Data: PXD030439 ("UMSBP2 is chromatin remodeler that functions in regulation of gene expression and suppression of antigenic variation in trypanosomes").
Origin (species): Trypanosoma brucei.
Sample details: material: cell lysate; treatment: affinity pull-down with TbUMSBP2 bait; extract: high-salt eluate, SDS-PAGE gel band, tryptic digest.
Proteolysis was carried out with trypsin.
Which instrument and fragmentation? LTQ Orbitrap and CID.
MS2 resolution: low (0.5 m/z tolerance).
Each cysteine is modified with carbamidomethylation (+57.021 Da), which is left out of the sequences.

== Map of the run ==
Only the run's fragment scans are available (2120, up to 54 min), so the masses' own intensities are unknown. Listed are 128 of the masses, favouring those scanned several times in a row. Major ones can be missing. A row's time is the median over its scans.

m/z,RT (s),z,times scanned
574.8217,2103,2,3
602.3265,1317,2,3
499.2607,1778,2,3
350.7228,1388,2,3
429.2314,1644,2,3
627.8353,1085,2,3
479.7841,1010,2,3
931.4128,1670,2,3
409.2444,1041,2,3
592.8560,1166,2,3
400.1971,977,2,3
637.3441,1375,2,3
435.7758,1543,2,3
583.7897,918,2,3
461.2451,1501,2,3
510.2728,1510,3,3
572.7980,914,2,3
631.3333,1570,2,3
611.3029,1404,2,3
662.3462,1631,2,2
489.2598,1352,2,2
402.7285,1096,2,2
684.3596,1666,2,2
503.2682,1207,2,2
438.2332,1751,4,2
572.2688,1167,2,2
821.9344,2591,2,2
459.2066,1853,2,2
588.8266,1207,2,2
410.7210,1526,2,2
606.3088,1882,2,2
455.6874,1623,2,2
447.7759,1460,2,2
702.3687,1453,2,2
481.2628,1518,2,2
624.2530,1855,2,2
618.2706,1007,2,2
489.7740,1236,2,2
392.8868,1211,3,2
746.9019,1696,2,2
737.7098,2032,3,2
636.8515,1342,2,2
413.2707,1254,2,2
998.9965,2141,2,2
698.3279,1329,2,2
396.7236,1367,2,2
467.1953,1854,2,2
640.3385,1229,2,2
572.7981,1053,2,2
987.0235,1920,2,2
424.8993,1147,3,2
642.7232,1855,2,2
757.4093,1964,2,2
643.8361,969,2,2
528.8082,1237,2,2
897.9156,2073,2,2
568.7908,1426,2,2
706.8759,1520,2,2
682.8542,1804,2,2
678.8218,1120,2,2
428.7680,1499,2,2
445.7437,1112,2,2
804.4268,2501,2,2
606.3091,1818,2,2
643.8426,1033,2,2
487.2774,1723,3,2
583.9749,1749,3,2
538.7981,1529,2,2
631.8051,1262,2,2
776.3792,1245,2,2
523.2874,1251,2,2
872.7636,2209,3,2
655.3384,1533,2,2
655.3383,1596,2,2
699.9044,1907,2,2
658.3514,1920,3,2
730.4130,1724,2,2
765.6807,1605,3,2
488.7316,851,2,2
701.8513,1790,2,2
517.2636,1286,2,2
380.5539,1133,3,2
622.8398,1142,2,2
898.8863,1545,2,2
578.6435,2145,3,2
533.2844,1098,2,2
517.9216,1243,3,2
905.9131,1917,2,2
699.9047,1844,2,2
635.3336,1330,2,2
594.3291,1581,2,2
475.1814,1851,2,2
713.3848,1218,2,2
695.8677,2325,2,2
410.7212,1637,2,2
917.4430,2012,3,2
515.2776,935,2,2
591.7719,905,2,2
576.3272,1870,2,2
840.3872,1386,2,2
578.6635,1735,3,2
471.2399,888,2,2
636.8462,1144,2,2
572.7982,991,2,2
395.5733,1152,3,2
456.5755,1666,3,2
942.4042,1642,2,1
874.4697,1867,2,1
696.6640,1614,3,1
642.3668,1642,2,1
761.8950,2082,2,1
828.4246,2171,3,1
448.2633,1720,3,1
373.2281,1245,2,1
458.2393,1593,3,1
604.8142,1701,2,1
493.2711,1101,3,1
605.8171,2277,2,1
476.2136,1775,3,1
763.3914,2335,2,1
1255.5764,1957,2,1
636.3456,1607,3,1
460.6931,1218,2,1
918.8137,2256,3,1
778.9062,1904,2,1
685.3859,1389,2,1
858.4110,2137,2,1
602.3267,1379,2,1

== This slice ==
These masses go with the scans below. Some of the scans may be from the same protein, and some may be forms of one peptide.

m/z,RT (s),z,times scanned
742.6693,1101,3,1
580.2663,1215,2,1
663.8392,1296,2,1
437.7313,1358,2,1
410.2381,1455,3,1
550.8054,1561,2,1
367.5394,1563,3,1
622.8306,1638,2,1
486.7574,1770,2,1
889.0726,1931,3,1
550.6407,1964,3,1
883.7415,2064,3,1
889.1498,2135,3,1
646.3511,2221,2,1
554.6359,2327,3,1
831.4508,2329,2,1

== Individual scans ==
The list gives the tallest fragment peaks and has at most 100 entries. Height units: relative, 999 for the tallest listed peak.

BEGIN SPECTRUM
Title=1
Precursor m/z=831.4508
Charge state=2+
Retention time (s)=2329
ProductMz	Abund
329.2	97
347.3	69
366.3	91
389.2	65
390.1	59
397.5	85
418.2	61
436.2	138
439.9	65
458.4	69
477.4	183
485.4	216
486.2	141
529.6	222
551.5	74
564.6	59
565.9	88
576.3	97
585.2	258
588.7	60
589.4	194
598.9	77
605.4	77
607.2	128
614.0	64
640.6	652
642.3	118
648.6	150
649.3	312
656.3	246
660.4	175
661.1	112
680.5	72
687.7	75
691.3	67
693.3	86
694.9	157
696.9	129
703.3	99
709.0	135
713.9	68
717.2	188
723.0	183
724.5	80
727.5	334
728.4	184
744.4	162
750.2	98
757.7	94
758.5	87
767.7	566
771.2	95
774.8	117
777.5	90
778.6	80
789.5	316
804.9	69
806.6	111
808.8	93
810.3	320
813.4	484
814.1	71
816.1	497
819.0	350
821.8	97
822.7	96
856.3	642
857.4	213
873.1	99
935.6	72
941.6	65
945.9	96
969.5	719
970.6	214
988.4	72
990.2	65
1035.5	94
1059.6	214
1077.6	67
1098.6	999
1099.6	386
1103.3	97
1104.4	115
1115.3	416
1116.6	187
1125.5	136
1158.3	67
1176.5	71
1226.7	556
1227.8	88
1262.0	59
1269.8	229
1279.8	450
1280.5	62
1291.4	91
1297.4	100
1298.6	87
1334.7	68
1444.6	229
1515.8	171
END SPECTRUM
Annotation: y(3)-H2O 347.3 | y(4)-H2O 418.2 | y(4) 436.2 | a(4) 458.4 | y(5) 564.6 | b(5) 585.2 | b(11) 2+ 614.0 | b(12) 2+ 649.3 | b(6) 656.3 | y(6) 693.3 | b(13) 2+ 723.0 | y(13) 2+ 724.5 | b(7) 727.5 | b(7) 13C 728.4 | y(7) 806.6 | b(8) 856.3 | b(8) 13C 857.4 | y(8) 935.6 | a(9) 941.6 | b(9) 969.5 | b(9) 13C 970.6 | y(9)-H2O 988.4 | y(10)-H2O 1059.6 | y(10) 1077.6 | b(10) 1098.6 | b(10) 13C 1099.6 | y(11) 1176.5 | b(11) 1226.7 | b(11) 13C 1227.8 | b(13) 1444.6 | b(14) 1515.8
Potential peptides:
1) [Acetyl]-ATRDVAAELEKAFAK, 0.99
Protein: Arginine kinase (Tb09.160.4590, Q38EU9)

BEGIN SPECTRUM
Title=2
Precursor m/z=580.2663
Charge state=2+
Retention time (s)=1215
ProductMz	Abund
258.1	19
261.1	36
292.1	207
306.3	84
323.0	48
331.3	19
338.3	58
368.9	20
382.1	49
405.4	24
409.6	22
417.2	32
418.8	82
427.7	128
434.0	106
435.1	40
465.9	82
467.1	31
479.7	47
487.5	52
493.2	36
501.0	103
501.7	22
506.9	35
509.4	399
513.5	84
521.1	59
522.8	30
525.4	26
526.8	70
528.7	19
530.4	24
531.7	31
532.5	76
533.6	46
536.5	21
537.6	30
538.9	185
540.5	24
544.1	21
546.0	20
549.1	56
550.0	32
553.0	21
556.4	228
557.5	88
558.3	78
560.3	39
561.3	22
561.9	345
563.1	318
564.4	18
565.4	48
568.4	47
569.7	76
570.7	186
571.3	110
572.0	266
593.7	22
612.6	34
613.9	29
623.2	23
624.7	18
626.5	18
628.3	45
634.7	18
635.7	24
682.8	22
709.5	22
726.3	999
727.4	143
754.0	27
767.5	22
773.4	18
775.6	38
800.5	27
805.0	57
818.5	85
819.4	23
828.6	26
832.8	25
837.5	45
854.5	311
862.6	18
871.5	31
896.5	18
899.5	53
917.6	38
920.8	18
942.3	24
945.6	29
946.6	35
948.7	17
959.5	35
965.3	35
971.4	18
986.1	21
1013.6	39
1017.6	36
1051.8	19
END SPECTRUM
Annotation: nothing assigned
Potential peptides: no confident match

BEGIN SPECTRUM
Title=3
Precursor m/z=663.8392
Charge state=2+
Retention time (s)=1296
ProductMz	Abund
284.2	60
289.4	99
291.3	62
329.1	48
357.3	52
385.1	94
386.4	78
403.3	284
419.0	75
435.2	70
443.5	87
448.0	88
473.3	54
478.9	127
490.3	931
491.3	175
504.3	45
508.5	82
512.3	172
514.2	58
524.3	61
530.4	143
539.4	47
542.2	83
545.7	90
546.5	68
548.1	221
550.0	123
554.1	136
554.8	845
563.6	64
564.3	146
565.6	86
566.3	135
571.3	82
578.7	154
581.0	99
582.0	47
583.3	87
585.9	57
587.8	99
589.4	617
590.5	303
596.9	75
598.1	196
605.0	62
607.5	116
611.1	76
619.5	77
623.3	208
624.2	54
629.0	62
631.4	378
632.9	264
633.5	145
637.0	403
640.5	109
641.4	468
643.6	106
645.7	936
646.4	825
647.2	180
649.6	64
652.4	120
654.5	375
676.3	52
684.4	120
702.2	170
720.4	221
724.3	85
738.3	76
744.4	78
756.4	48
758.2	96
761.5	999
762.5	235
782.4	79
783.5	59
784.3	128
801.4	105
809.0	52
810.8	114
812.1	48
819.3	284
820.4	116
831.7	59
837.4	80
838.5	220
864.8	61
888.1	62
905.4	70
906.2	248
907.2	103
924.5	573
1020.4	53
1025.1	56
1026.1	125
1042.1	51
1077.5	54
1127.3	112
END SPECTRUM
Annotation: b(3)-H2O 284.2 | y(3) 289.4 | y(4) or b(4) 403.3 | y(5)-NH3 473.3 | y(5) 490.3 | y(5) 13C 491.3 | b(5) 566.3 | y(6) 589.4 | y(6) 13C 590.5 | y(12) 2+ 607.5 | parent-H2O 2+ 654.5 | b(7)-H2O 720.4 | b(7) 738.3 | y(8)-NH3 744.4 | y(8) 761.5 | y(8) 13C 762.5 | y(9) 924.5
Potential peptides:
1) LSTTYTAVSNGGR, 0.99
Protein: START domain-containing protein (Tb04.5D20.390, Q57UU2)

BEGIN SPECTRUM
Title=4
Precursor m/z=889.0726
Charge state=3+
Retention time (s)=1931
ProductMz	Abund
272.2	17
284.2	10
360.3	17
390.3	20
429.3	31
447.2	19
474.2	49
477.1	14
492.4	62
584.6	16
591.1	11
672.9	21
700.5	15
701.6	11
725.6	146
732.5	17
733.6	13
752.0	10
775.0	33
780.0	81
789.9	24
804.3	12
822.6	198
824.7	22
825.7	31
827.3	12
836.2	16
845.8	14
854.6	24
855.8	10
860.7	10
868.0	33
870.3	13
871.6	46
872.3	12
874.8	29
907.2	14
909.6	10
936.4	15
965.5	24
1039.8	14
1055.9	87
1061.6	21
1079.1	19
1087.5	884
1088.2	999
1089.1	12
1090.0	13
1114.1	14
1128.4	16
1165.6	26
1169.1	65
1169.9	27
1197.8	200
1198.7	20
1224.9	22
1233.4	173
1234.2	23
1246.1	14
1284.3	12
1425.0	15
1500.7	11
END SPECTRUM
Annotation: b(5) 492.4 | y(10) 2+ 672.9 | b(13) 2+ or y(17) 3+ 725.6 | y(12) 2+ or y(18) 3+ 780.0 | b(14) 2+ 789.9 | y(20) 3+ 822.6 | y(15) 2+ 965.5 | b(18)-H2O 2+ or b(18)-NH3 2+ 1055.9 | y(8) or y(17) 2+ 1087.5 | y(18) 2+ 1169.1 | y(19) 2+ 1197.8 | y(20) 2+ 1233.4
Potential peptides:
1) SLAGYPFNPCLTKEQYEEM[Oxidation]ESR, 0.85
Protein: Arginine kinase (Tb09.160.4590, Q38EU9)

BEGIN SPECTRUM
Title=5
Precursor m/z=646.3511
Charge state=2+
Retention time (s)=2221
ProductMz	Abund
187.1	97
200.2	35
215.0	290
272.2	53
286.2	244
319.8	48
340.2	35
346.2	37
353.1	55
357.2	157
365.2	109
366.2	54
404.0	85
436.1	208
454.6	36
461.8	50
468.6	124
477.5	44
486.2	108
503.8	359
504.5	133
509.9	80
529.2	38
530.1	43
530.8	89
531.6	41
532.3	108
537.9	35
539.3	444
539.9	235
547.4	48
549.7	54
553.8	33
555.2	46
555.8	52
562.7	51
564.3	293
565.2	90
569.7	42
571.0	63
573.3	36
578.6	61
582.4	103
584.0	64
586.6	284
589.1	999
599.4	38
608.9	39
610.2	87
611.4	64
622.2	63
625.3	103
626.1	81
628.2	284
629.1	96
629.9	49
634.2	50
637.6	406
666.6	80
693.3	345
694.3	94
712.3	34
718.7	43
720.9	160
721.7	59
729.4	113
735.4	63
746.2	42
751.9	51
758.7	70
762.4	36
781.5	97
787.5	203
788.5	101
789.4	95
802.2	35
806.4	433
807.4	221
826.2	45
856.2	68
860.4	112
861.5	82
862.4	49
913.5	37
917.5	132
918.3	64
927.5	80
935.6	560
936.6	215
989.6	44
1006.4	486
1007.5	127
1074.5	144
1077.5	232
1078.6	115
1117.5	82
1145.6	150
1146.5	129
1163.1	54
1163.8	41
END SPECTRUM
Relative to scan 1, the neutral mass is about 370.20 Da lighter. The peaks in common include that scan's y(4), y(5), y(6), y(7), y(8) and y(10). Shifted by that mass: scan 1's b(5) to 215.0 (b(2) here), b(6) to 286.2 (b(3) here), b(7) to 357.2 (b(4) here), b(8) to 486.2 (b(5) here), b(9) to 599.4 (b(6) here).
Annotation: a(2) 187.1 | b(2) 215.0 | b(3) 286.2 | b(4) 357.2 | y(3) 365.2 | y(7) 2+ 404.0 | y(4) 436.1 | b(5) 486.2 | y(9) 2+ 503.8 | y(10) 2+ 539.3 | y(5) 564.3 | y(5) 13C 565.2 | y(11) 2+ 589.1 | b(6) 599.4 | parent-H2O 2+ 637.6 | y(6) 693.3 | y(6) 13C 694.3 | y(7) 806.4 | y(7) 13C 807.4 | b(9) 927.5 | y(8) 935.6 | y(8) 13C 936.6 | y(9) 1006.4 | y(9) 13C 1007.5 | b(10) 1074.5 | y(10) 1077.5 | y(10) 13C 1078.6 | b(11) 1145.6 | b(11) 13C 1146.5
Potential peptides:
1) DVAAELEKAFAK, 0.99
Protein: Arginine kinase (Tb09.160.4590, Q38EU9)

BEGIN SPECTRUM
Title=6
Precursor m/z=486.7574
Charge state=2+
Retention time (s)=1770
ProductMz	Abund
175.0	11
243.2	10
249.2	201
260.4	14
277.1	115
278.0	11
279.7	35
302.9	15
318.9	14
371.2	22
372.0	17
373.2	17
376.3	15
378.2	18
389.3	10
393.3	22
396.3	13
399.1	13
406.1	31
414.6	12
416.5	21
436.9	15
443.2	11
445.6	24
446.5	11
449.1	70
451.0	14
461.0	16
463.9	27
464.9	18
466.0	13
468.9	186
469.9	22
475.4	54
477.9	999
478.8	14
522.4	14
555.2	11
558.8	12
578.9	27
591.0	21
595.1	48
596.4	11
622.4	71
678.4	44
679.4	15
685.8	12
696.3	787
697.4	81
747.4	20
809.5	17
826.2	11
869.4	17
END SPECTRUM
Annotation: a(2) 249.2 | b(2) 277.1 | y(3) 393.3 | parent-H2O 2+ 477.9 | y(5) 595.1 | y(6)-H2O 678.4 | y(6) 696.3 | y(6) 13C 697.4
Potential peptides:
1) YLTSDVFK, 0.99
Protein: Arginine kinase (Tb09.160.4590, Q38EU9)

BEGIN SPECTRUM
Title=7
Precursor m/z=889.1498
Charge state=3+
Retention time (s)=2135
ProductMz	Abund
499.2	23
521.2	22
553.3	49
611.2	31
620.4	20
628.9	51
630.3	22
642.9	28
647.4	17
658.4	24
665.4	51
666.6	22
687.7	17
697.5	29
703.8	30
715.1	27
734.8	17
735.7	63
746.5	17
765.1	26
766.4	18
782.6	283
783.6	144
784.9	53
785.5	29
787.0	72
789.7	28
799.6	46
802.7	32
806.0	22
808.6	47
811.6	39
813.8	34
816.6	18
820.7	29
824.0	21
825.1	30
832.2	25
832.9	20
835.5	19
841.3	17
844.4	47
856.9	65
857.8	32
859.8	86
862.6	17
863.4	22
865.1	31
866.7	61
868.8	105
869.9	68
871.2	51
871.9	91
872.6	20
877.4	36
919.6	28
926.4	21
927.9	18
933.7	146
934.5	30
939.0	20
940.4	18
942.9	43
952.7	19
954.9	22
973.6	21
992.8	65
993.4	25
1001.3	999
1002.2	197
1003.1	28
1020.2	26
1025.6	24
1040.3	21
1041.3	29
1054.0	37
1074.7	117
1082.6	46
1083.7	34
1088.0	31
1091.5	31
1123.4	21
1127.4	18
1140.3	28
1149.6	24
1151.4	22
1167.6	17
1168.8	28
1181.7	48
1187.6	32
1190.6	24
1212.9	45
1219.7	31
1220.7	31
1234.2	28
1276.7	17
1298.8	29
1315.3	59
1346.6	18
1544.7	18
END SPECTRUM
Annotation: b(6) 665.4 | y(7) 782.6 | y(7) 13C 783.6 | b(17)-H2O 2+ 868.8 | b(18)-H2O 2+ 933.7 | y(19) 2+ 1001.3 | y(9) 1025.6 | y(20) 2+ 1074.7 | y(10) 1082.6 | y(10) 13C 1083.7 | b(22) 2+ 1140.3 | y(22) 2+ 1168.8 | y(11) 1181.7
Potential peptides:
1) IESTSFPPPAKLESVGNEPGLQVLR, 0.90
Protein: START domain-containing protein (Tb04.5D20.390, Q57UU2)

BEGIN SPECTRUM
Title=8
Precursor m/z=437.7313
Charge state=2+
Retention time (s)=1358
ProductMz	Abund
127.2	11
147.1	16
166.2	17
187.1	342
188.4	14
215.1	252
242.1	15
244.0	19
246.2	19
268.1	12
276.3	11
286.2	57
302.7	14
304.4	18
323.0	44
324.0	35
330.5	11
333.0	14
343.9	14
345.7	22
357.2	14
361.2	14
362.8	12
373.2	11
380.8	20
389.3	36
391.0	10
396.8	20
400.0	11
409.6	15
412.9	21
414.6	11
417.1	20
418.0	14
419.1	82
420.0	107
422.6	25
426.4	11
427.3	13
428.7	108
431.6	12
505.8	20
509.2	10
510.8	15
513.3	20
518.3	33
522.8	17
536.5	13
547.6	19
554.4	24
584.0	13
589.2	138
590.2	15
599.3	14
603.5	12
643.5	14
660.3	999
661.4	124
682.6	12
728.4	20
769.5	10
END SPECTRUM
Relative to scan 5, the neutral mass is about 417.24 Da lighter. Recurring here: that scan's b(2) and b(3). Shifted by that mass: scan 5's y(7) to 389.3 (y(3) here), y(8) to 518.3 (y(4) here), y(9) to 589.2 (y(5) here), y(10) to 660.3 (y(6) here).
Annotation: a(2) 187.1 | b(2) 215.1 | b(3) 286.2 | y(3) 389.3 | parent-H2O 2+ 428.7 | y(4) 518.3 | y(5) 589.2 | y(5) 13C 590.2 | y(6) 660.3 | y(6) 13C 661.4
Potential peptides:
1) DVAAELEK, 0.99
Protein: Arginine kinase (Tb09.160.4590, Q38EU9)

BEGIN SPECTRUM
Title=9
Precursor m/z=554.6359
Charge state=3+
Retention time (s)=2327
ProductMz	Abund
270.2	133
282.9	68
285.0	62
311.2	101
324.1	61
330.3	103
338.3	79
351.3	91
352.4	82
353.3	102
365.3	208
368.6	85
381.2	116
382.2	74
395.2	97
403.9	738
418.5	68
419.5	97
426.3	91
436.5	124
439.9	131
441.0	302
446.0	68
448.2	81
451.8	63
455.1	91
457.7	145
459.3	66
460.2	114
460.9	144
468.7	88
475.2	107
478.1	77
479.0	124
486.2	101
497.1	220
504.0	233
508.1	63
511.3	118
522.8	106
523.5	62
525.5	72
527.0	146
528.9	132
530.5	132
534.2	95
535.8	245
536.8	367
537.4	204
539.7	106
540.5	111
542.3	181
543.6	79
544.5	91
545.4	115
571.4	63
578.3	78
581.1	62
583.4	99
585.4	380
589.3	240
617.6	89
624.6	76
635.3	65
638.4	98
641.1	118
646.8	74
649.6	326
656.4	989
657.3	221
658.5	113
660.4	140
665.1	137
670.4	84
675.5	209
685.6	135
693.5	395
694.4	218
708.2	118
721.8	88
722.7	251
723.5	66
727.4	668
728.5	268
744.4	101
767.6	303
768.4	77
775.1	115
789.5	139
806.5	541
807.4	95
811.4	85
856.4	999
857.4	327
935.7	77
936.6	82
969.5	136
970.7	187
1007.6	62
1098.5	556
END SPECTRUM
The same neutral mass as scan 1, in a different charge state and at about the same time. The peaks in common include scan 1's b(7), b(8), b(9), b(10), b(12) 2+, y(6), y(7) and y(8).
Annotation: y(5) 2+ 282.9 | b(3)-H2O 353.3 | y(3) 365.3 | y(7) 2+ 403.9 | y(8)-H2O 2+ 459.3 | b(4) 486.2 | y(9) 2+ 504.0 | y(10) 2+ 539.7 | b(5) 585.4 | b(12) 2+ 649.6 | b(6) 656.4 | b(6) 13C 657.3 | y(6) 693.5 | y(6) 13C 694.4 | b(7) 727.4 | b(7) 13C 728.5 | y(14) 2+ 775.1 | y(7) 806.5 | y(7) 13C 807.4 | b(8) 856.4 | b(8) 13C 857.4 | y(8) 935.7 | b(9) 969.5 | b(10) 1098.5
Potential peptides:
1) [Acetyl]-ATRDVAAELEKAFAK, 0.99
Protein: Arginine kinase (Tb09.160.4590, Q38EU9)

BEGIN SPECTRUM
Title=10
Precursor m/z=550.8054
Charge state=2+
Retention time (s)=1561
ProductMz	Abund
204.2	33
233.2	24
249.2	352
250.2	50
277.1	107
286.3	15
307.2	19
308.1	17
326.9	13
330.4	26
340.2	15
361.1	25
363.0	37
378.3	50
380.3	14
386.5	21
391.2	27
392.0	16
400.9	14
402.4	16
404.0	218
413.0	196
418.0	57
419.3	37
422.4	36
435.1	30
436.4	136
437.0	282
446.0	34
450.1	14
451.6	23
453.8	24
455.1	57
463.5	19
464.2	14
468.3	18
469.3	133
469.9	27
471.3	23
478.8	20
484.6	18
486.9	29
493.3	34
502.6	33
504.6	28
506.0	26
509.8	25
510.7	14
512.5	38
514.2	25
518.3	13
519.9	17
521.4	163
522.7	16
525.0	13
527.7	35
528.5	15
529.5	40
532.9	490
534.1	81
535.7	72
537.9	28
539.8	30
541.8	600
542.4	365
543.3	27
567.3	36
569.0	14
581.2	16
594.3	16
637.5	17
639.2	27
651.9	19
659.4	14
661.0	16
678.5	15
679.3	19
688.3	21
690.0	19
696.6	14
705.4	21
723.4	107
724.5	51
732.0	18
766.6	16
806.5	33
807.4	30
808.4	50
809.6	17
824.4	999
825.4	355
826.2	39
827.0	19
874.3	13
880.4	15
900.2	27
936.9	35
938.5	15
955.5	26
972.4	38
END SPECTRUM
Relative to scan 6, this peptide measures about 128.10 Da heavier. Shared peaks include scan 6's b(2). Shifted by that mass: scan 6's y(3) to 521.4 (y(4) here), y(5) to 723.4 (y(6) here), y(6) to 824.4 (y(7) here).
Annotation: a(2) 249.2 | b(2) 277.1 | b(3) 378.3 | y(7) 2+ 413.0 | y(3) 422.4 | y(8) 2+ 469.3 | y(4) 521.4 | parent-H2O 2+ 541.8 | y(6)-H2O 705.4 | y(6) 723.4 | y(6) 13C 724.5 | y(7)-H2O 806.5 | b(7)-H2O 808.4 | y(7) 824.4 | y(7) 13C 825.4
Potential peptides:
1) YLTSDVFKK, 0.99
Protein: Arginine kinase (Tb09.160.4590, Q38EU9)

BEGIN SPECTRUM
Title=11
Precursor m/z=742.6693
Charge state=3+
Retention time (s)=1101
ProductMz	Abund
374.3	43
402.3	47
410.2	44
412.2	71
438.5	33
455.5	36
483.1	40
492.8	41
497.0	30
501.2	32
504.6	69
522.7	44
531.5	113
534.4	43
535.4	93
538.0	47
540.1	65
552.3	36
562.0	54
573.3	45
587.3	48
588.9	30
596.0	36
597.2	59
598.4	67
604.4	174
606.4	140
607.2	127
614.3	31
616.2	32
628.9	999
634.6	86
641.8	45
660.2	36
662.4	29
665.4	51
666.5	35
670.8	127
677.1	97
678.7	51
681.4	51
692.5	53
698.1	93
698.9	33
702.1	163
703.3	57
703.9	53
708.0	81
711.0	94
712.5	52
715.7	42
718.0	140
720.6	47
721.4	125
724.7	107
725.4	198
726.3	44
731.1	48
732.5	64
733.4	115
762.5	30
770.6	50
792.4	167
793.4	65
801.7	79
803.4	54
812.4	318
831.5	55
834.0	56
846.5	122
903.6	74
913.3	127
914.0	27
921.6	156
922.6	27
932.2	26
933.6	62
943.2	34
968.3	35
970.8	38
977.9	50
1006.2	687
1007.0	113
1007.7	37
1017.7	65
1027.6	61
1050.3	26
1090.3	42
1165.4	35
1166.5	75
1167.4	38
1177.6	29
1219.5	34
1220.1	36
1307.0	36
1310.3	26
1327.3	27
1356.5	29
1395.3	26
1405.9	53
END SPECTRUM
Annotation: nothing assigned
Potential peptides: no confident match

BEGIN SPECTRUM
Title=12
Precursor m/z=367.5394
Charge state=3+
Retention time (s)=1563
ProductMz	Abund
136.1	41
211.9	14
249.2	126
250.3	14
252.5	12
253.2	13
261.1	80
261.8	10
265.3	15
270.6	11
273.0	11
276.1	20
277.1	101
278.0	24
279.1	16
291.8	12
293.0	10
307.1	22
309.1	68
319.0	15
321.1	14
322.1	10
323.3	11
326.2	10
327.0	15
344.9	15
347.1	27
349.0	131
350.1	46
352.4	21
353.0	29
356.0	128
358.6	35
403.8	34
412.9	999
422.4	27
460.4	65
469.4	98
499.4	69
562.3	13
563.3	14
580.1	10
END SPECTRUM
The same neutral mass as scan 10, in a different charge state and at about the same time. Shared peaks include scan 10's b(2), y(3), y(7) 2+ and y(8) 2+.
Annotation: a(2) 249.2 | y(4) 2+ 261.1 | b(2) 277.1 | y(7)-H2O 2+ 403.8 | y(7) 2+ 412.9 | y(3) 422.4 | y(8)-H2O 2+ 460.4 | y(8) 2+ 469.4
Potential peptides:
1) YLTSDVFKK, 0.98
Protein: Arginine kinase (Tb09.160.4590, Q38EU9)

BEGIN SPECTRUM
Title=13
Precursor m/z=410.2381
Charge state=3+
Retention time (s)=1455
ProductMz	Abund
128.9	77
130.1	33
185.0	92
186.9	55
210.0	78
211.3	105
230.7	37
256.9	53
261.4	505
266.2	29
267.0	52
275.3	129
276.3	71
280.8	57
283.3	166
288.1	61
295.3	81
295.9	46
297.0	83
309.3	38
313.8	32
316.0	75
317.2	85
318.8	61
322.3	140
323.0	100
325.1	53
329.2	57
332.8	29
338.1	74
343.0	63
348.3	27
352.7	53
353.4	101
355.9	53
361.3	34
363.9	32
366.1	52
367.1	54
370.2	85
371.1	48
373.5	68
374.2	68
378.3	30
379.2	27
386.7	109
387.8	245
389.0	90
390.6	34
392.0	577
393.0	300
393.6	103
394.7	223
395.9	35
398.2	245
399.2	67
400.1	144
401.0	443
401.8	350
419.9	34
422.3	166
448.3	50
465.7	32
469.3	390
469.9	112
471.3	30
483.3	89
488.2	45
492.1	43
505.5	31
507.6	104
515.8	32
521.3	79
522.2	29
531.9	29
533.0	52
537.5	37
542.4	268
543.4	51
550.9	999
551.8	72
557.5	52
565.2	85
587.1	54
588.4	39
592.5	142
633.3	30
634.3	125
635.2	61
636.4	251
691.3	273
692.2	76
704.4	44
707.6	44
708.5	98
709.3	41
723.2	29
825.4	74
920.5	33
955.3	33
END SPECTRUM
Against scan 12, the neutral mass is about 128.10 Da heavier. Shared peaks include scan 12's y(3), y(4) 2+ and y(8) 2+.
Annotation: y(4) 2+ 261.4 | y(2) 275.3 | b(5) 2+ 297.0 | y(6)-H2O 2+ 353.4 | y(3) 422.3 | y(8) 2+ 469.3 | y(4) 521.3 | y(4) 13C 522.2 | y(9) 2+ 550.9 | y(5) 636.4 | b(6) 708.5
Potential peptides:
1) KYLTSDVFKK, 0.99
Protein: Arginine kinase (Tb09.160.4590, Q38EU9)

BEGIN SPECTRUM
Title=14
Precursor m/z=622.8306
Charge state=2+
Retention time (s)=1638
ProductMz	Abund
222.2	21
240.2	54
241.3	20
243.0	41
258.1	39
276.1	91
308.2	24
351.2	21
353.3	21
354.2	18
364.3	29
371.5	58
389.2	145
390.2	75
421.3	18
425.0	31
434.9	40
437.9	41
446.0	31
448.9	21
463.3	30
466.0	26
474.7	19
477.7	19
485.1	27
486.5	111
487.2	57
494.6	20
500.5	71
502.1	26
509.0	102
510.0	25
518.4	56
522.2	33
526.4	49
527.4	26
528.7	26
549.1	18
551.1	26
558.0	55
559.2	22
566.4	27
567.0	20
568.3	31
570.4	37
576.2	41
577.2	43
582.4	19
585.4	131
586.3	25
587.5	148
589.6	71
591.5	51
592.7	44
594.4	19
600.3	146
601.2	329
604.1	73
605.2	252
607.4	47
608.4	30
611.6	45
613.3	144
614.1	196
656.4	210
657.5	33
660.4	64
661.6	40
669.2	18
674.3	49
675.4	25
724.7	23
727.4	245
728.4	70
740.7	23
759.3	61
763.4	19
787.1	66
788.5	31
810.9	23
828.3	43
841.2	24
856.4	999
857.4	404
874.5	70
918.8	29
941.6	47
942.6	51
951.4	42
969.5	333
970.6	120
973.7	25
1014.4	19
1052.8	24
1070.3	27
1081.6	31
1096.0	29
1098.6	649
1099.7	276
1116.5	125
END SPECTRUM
Compared with scan 9, this peptide measures about 417.24 Da lighter. The peaks in common include scan 9's b(4), b(5), b(6), b(7), b(8), b(9) and b(10). Moved by the same mass: that scan's y(6) to 276.1 (y(2) here), y(7) to 389.2 (y(3) here), y(8) to 518.4 (y(4) here).
Annotation: y(2) 276.1 | b(3)-H2O 353.3 | y(3) 389.2 | b(4) 486.5 | y(4) 518.4 | b(5)-NH3 568.3 | b(5) 585.4 | b(5) 13C 586.3 | parent-H2O 2+ 614.1 | b(6) 656.4 | b(6) 13C 657.5 | y(6) 660.4 | b(7) 727.4 | b(7) 13C 728.4 | b(8) 856.4 | b(8) 13C 857.4 | y(8) 874.5 | b(9) 969.5 | b(9) 13C 970.6 | b(10)-NH3 1081.6 | b(10) 1098.6 | b(10) 13C 1099.7
Potential peptides:
1) [Acetyl]-ATRDVAAELEK, 0.99
Protein: Arginine kinase (Tb09.160.4590, Q38EU9)

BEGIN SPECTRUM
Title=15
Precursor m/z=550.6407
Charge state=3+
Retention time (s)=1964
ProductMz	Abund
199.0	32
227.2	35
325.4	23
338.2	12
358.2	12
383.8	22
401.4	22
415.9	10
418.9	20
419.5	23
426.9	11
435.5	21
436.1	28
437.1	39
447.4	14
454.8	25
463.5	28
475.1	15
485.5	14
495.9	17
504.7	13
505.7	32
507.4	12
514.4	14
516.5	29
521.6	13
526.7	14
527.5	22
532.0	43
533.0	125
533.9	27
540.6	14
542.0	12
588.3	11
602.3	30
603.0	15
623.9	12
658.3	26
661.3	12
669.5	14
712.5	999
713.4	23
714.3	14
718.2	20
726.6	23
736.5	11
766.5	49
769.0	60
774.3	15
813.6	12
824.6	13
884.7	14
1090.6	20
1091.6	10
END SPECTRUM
Annotation: a(2) 199.0 | b(2) 227.2 | y(6) 2+ 383.8 | y(7) 2+ 419.5 | y(11) 2+ 602.3 | y(13) 2+ 712.5 | y(6) 766.5 | y(14) 2+ 769.0
Potential peptides:
1) LIGYLPGVAPEEVHR, 0.99
Protein: START domain-containing protein (Tb04.5D20.390, Q57UU2)

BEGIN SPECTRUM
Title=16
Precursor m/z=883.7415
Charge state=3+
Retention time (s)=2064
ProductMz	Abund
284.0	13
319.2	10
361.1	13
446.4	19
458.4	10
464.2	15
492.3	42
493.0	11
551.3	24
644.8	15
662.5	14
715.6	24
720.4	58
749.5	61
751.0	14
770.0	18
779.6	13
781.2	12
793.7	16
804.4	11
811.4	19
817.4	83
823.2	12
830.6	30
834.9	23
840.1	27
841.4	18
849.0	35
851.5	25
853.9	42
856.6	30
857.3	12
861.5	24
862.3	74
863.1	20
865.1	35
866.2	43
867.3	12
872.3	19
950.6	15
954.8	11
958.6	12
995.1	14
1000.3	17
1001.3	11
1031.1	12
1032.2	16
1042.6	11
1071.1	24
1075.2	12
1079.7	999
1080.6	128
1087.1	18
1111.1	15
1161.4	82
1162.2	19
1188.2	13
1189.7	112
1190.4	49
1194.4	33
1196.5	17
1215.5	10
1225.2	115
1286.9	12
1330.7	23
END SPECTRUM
Compared with scan 4, this peptide measures about 15.99 Da lighter. Shared peaks include that scan's b(5). Shifted by that mass, divided by the ion's charge: scan 4's y(18) 2+ to 1161.4, y(19) 2+ to 1189.7, y(20) 2+ to 1225.2, y(20) 3+ to 817.4.
Annotation: b(5) 492.3 | y(11) 2+ 715.6 | y(20) 3+ 817.4 | b(15) 2+ 853.9 | y(17) 2+ 1079.7 | y(18) 2+ 1161.4 | y(19) 2+ 1189.7 | y(20) 2+ 1225.2
Potential peptides:
1) SLAGYPFNPCLTKEQYEEMESR, 0.99
Protein: Arginine kinase (Tb09.160.4590, Q38EU9)

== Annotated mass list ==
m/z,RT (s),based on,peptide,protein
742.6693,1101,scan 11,unknown,-
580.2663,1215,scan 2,unknown,-
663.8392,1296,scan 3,LSTTYTAVSNGGR,Tb04.5D20.390
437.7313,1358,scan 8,DVAAELEK,Arginine kinase (Q38EU9)
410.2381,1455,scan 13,KYLTSDVFKK,Arginine kinase (Q38EU9)
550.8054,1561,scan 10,YLTSDVFKK,Arginine kinase (Q38EU9)
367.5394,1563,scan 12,YLTSDVFKK,Arginine kinase (Q38EU9)
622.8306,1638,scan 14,[Acetyl]-ATRDVAAELEK,Arginine kinase (Q38EU9)
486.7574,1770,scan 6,YLTSDVFK,Arginine kinase (Q38EU9)
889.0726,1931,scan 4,SLAGYPFNPCLTKEQYEEM[Oxidation]ESR,Arginine kinase (Q38EU9)
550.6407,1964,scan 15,LIGYLPGVAPEEVHR,Tb04.5D20.390
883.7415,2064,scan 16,SLAGYPFNPCLTKEQYEEMESR,Arginine kinase (Q38EU9)
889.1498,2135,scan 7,IESTSFPPPAKLESVGNEPGLQVLR,Tb04.5D20.390
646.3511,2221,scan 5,DVAAELEKAFAK,Arginine kinase (Q38EU9)
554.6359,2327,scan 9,[Acetyl]-ATRDVAAELEKAFAK,Arginine kinase (Q38EU9)
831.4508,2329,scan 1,[Acetyl]-ATRDVAAELEKAFAK,Arginine kinase (Q38EU9)

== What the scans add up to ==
- Scans 1, 4, 5, 6, 8, 9, 10, 12, 13, 14 and 16: 8 peptides of Arginine kinase (Tb09.160.4590, Q38EU9). These scans cover residues 2-16, 29-38 and 130-151 of its 356 residues.
- Scans 3, 7 and 15: 3 peptides of START domain-containing protein (Tb04.5D20.390, Q57UU2). These scans cover residues 58-95 and 102-116 of its 379 residues.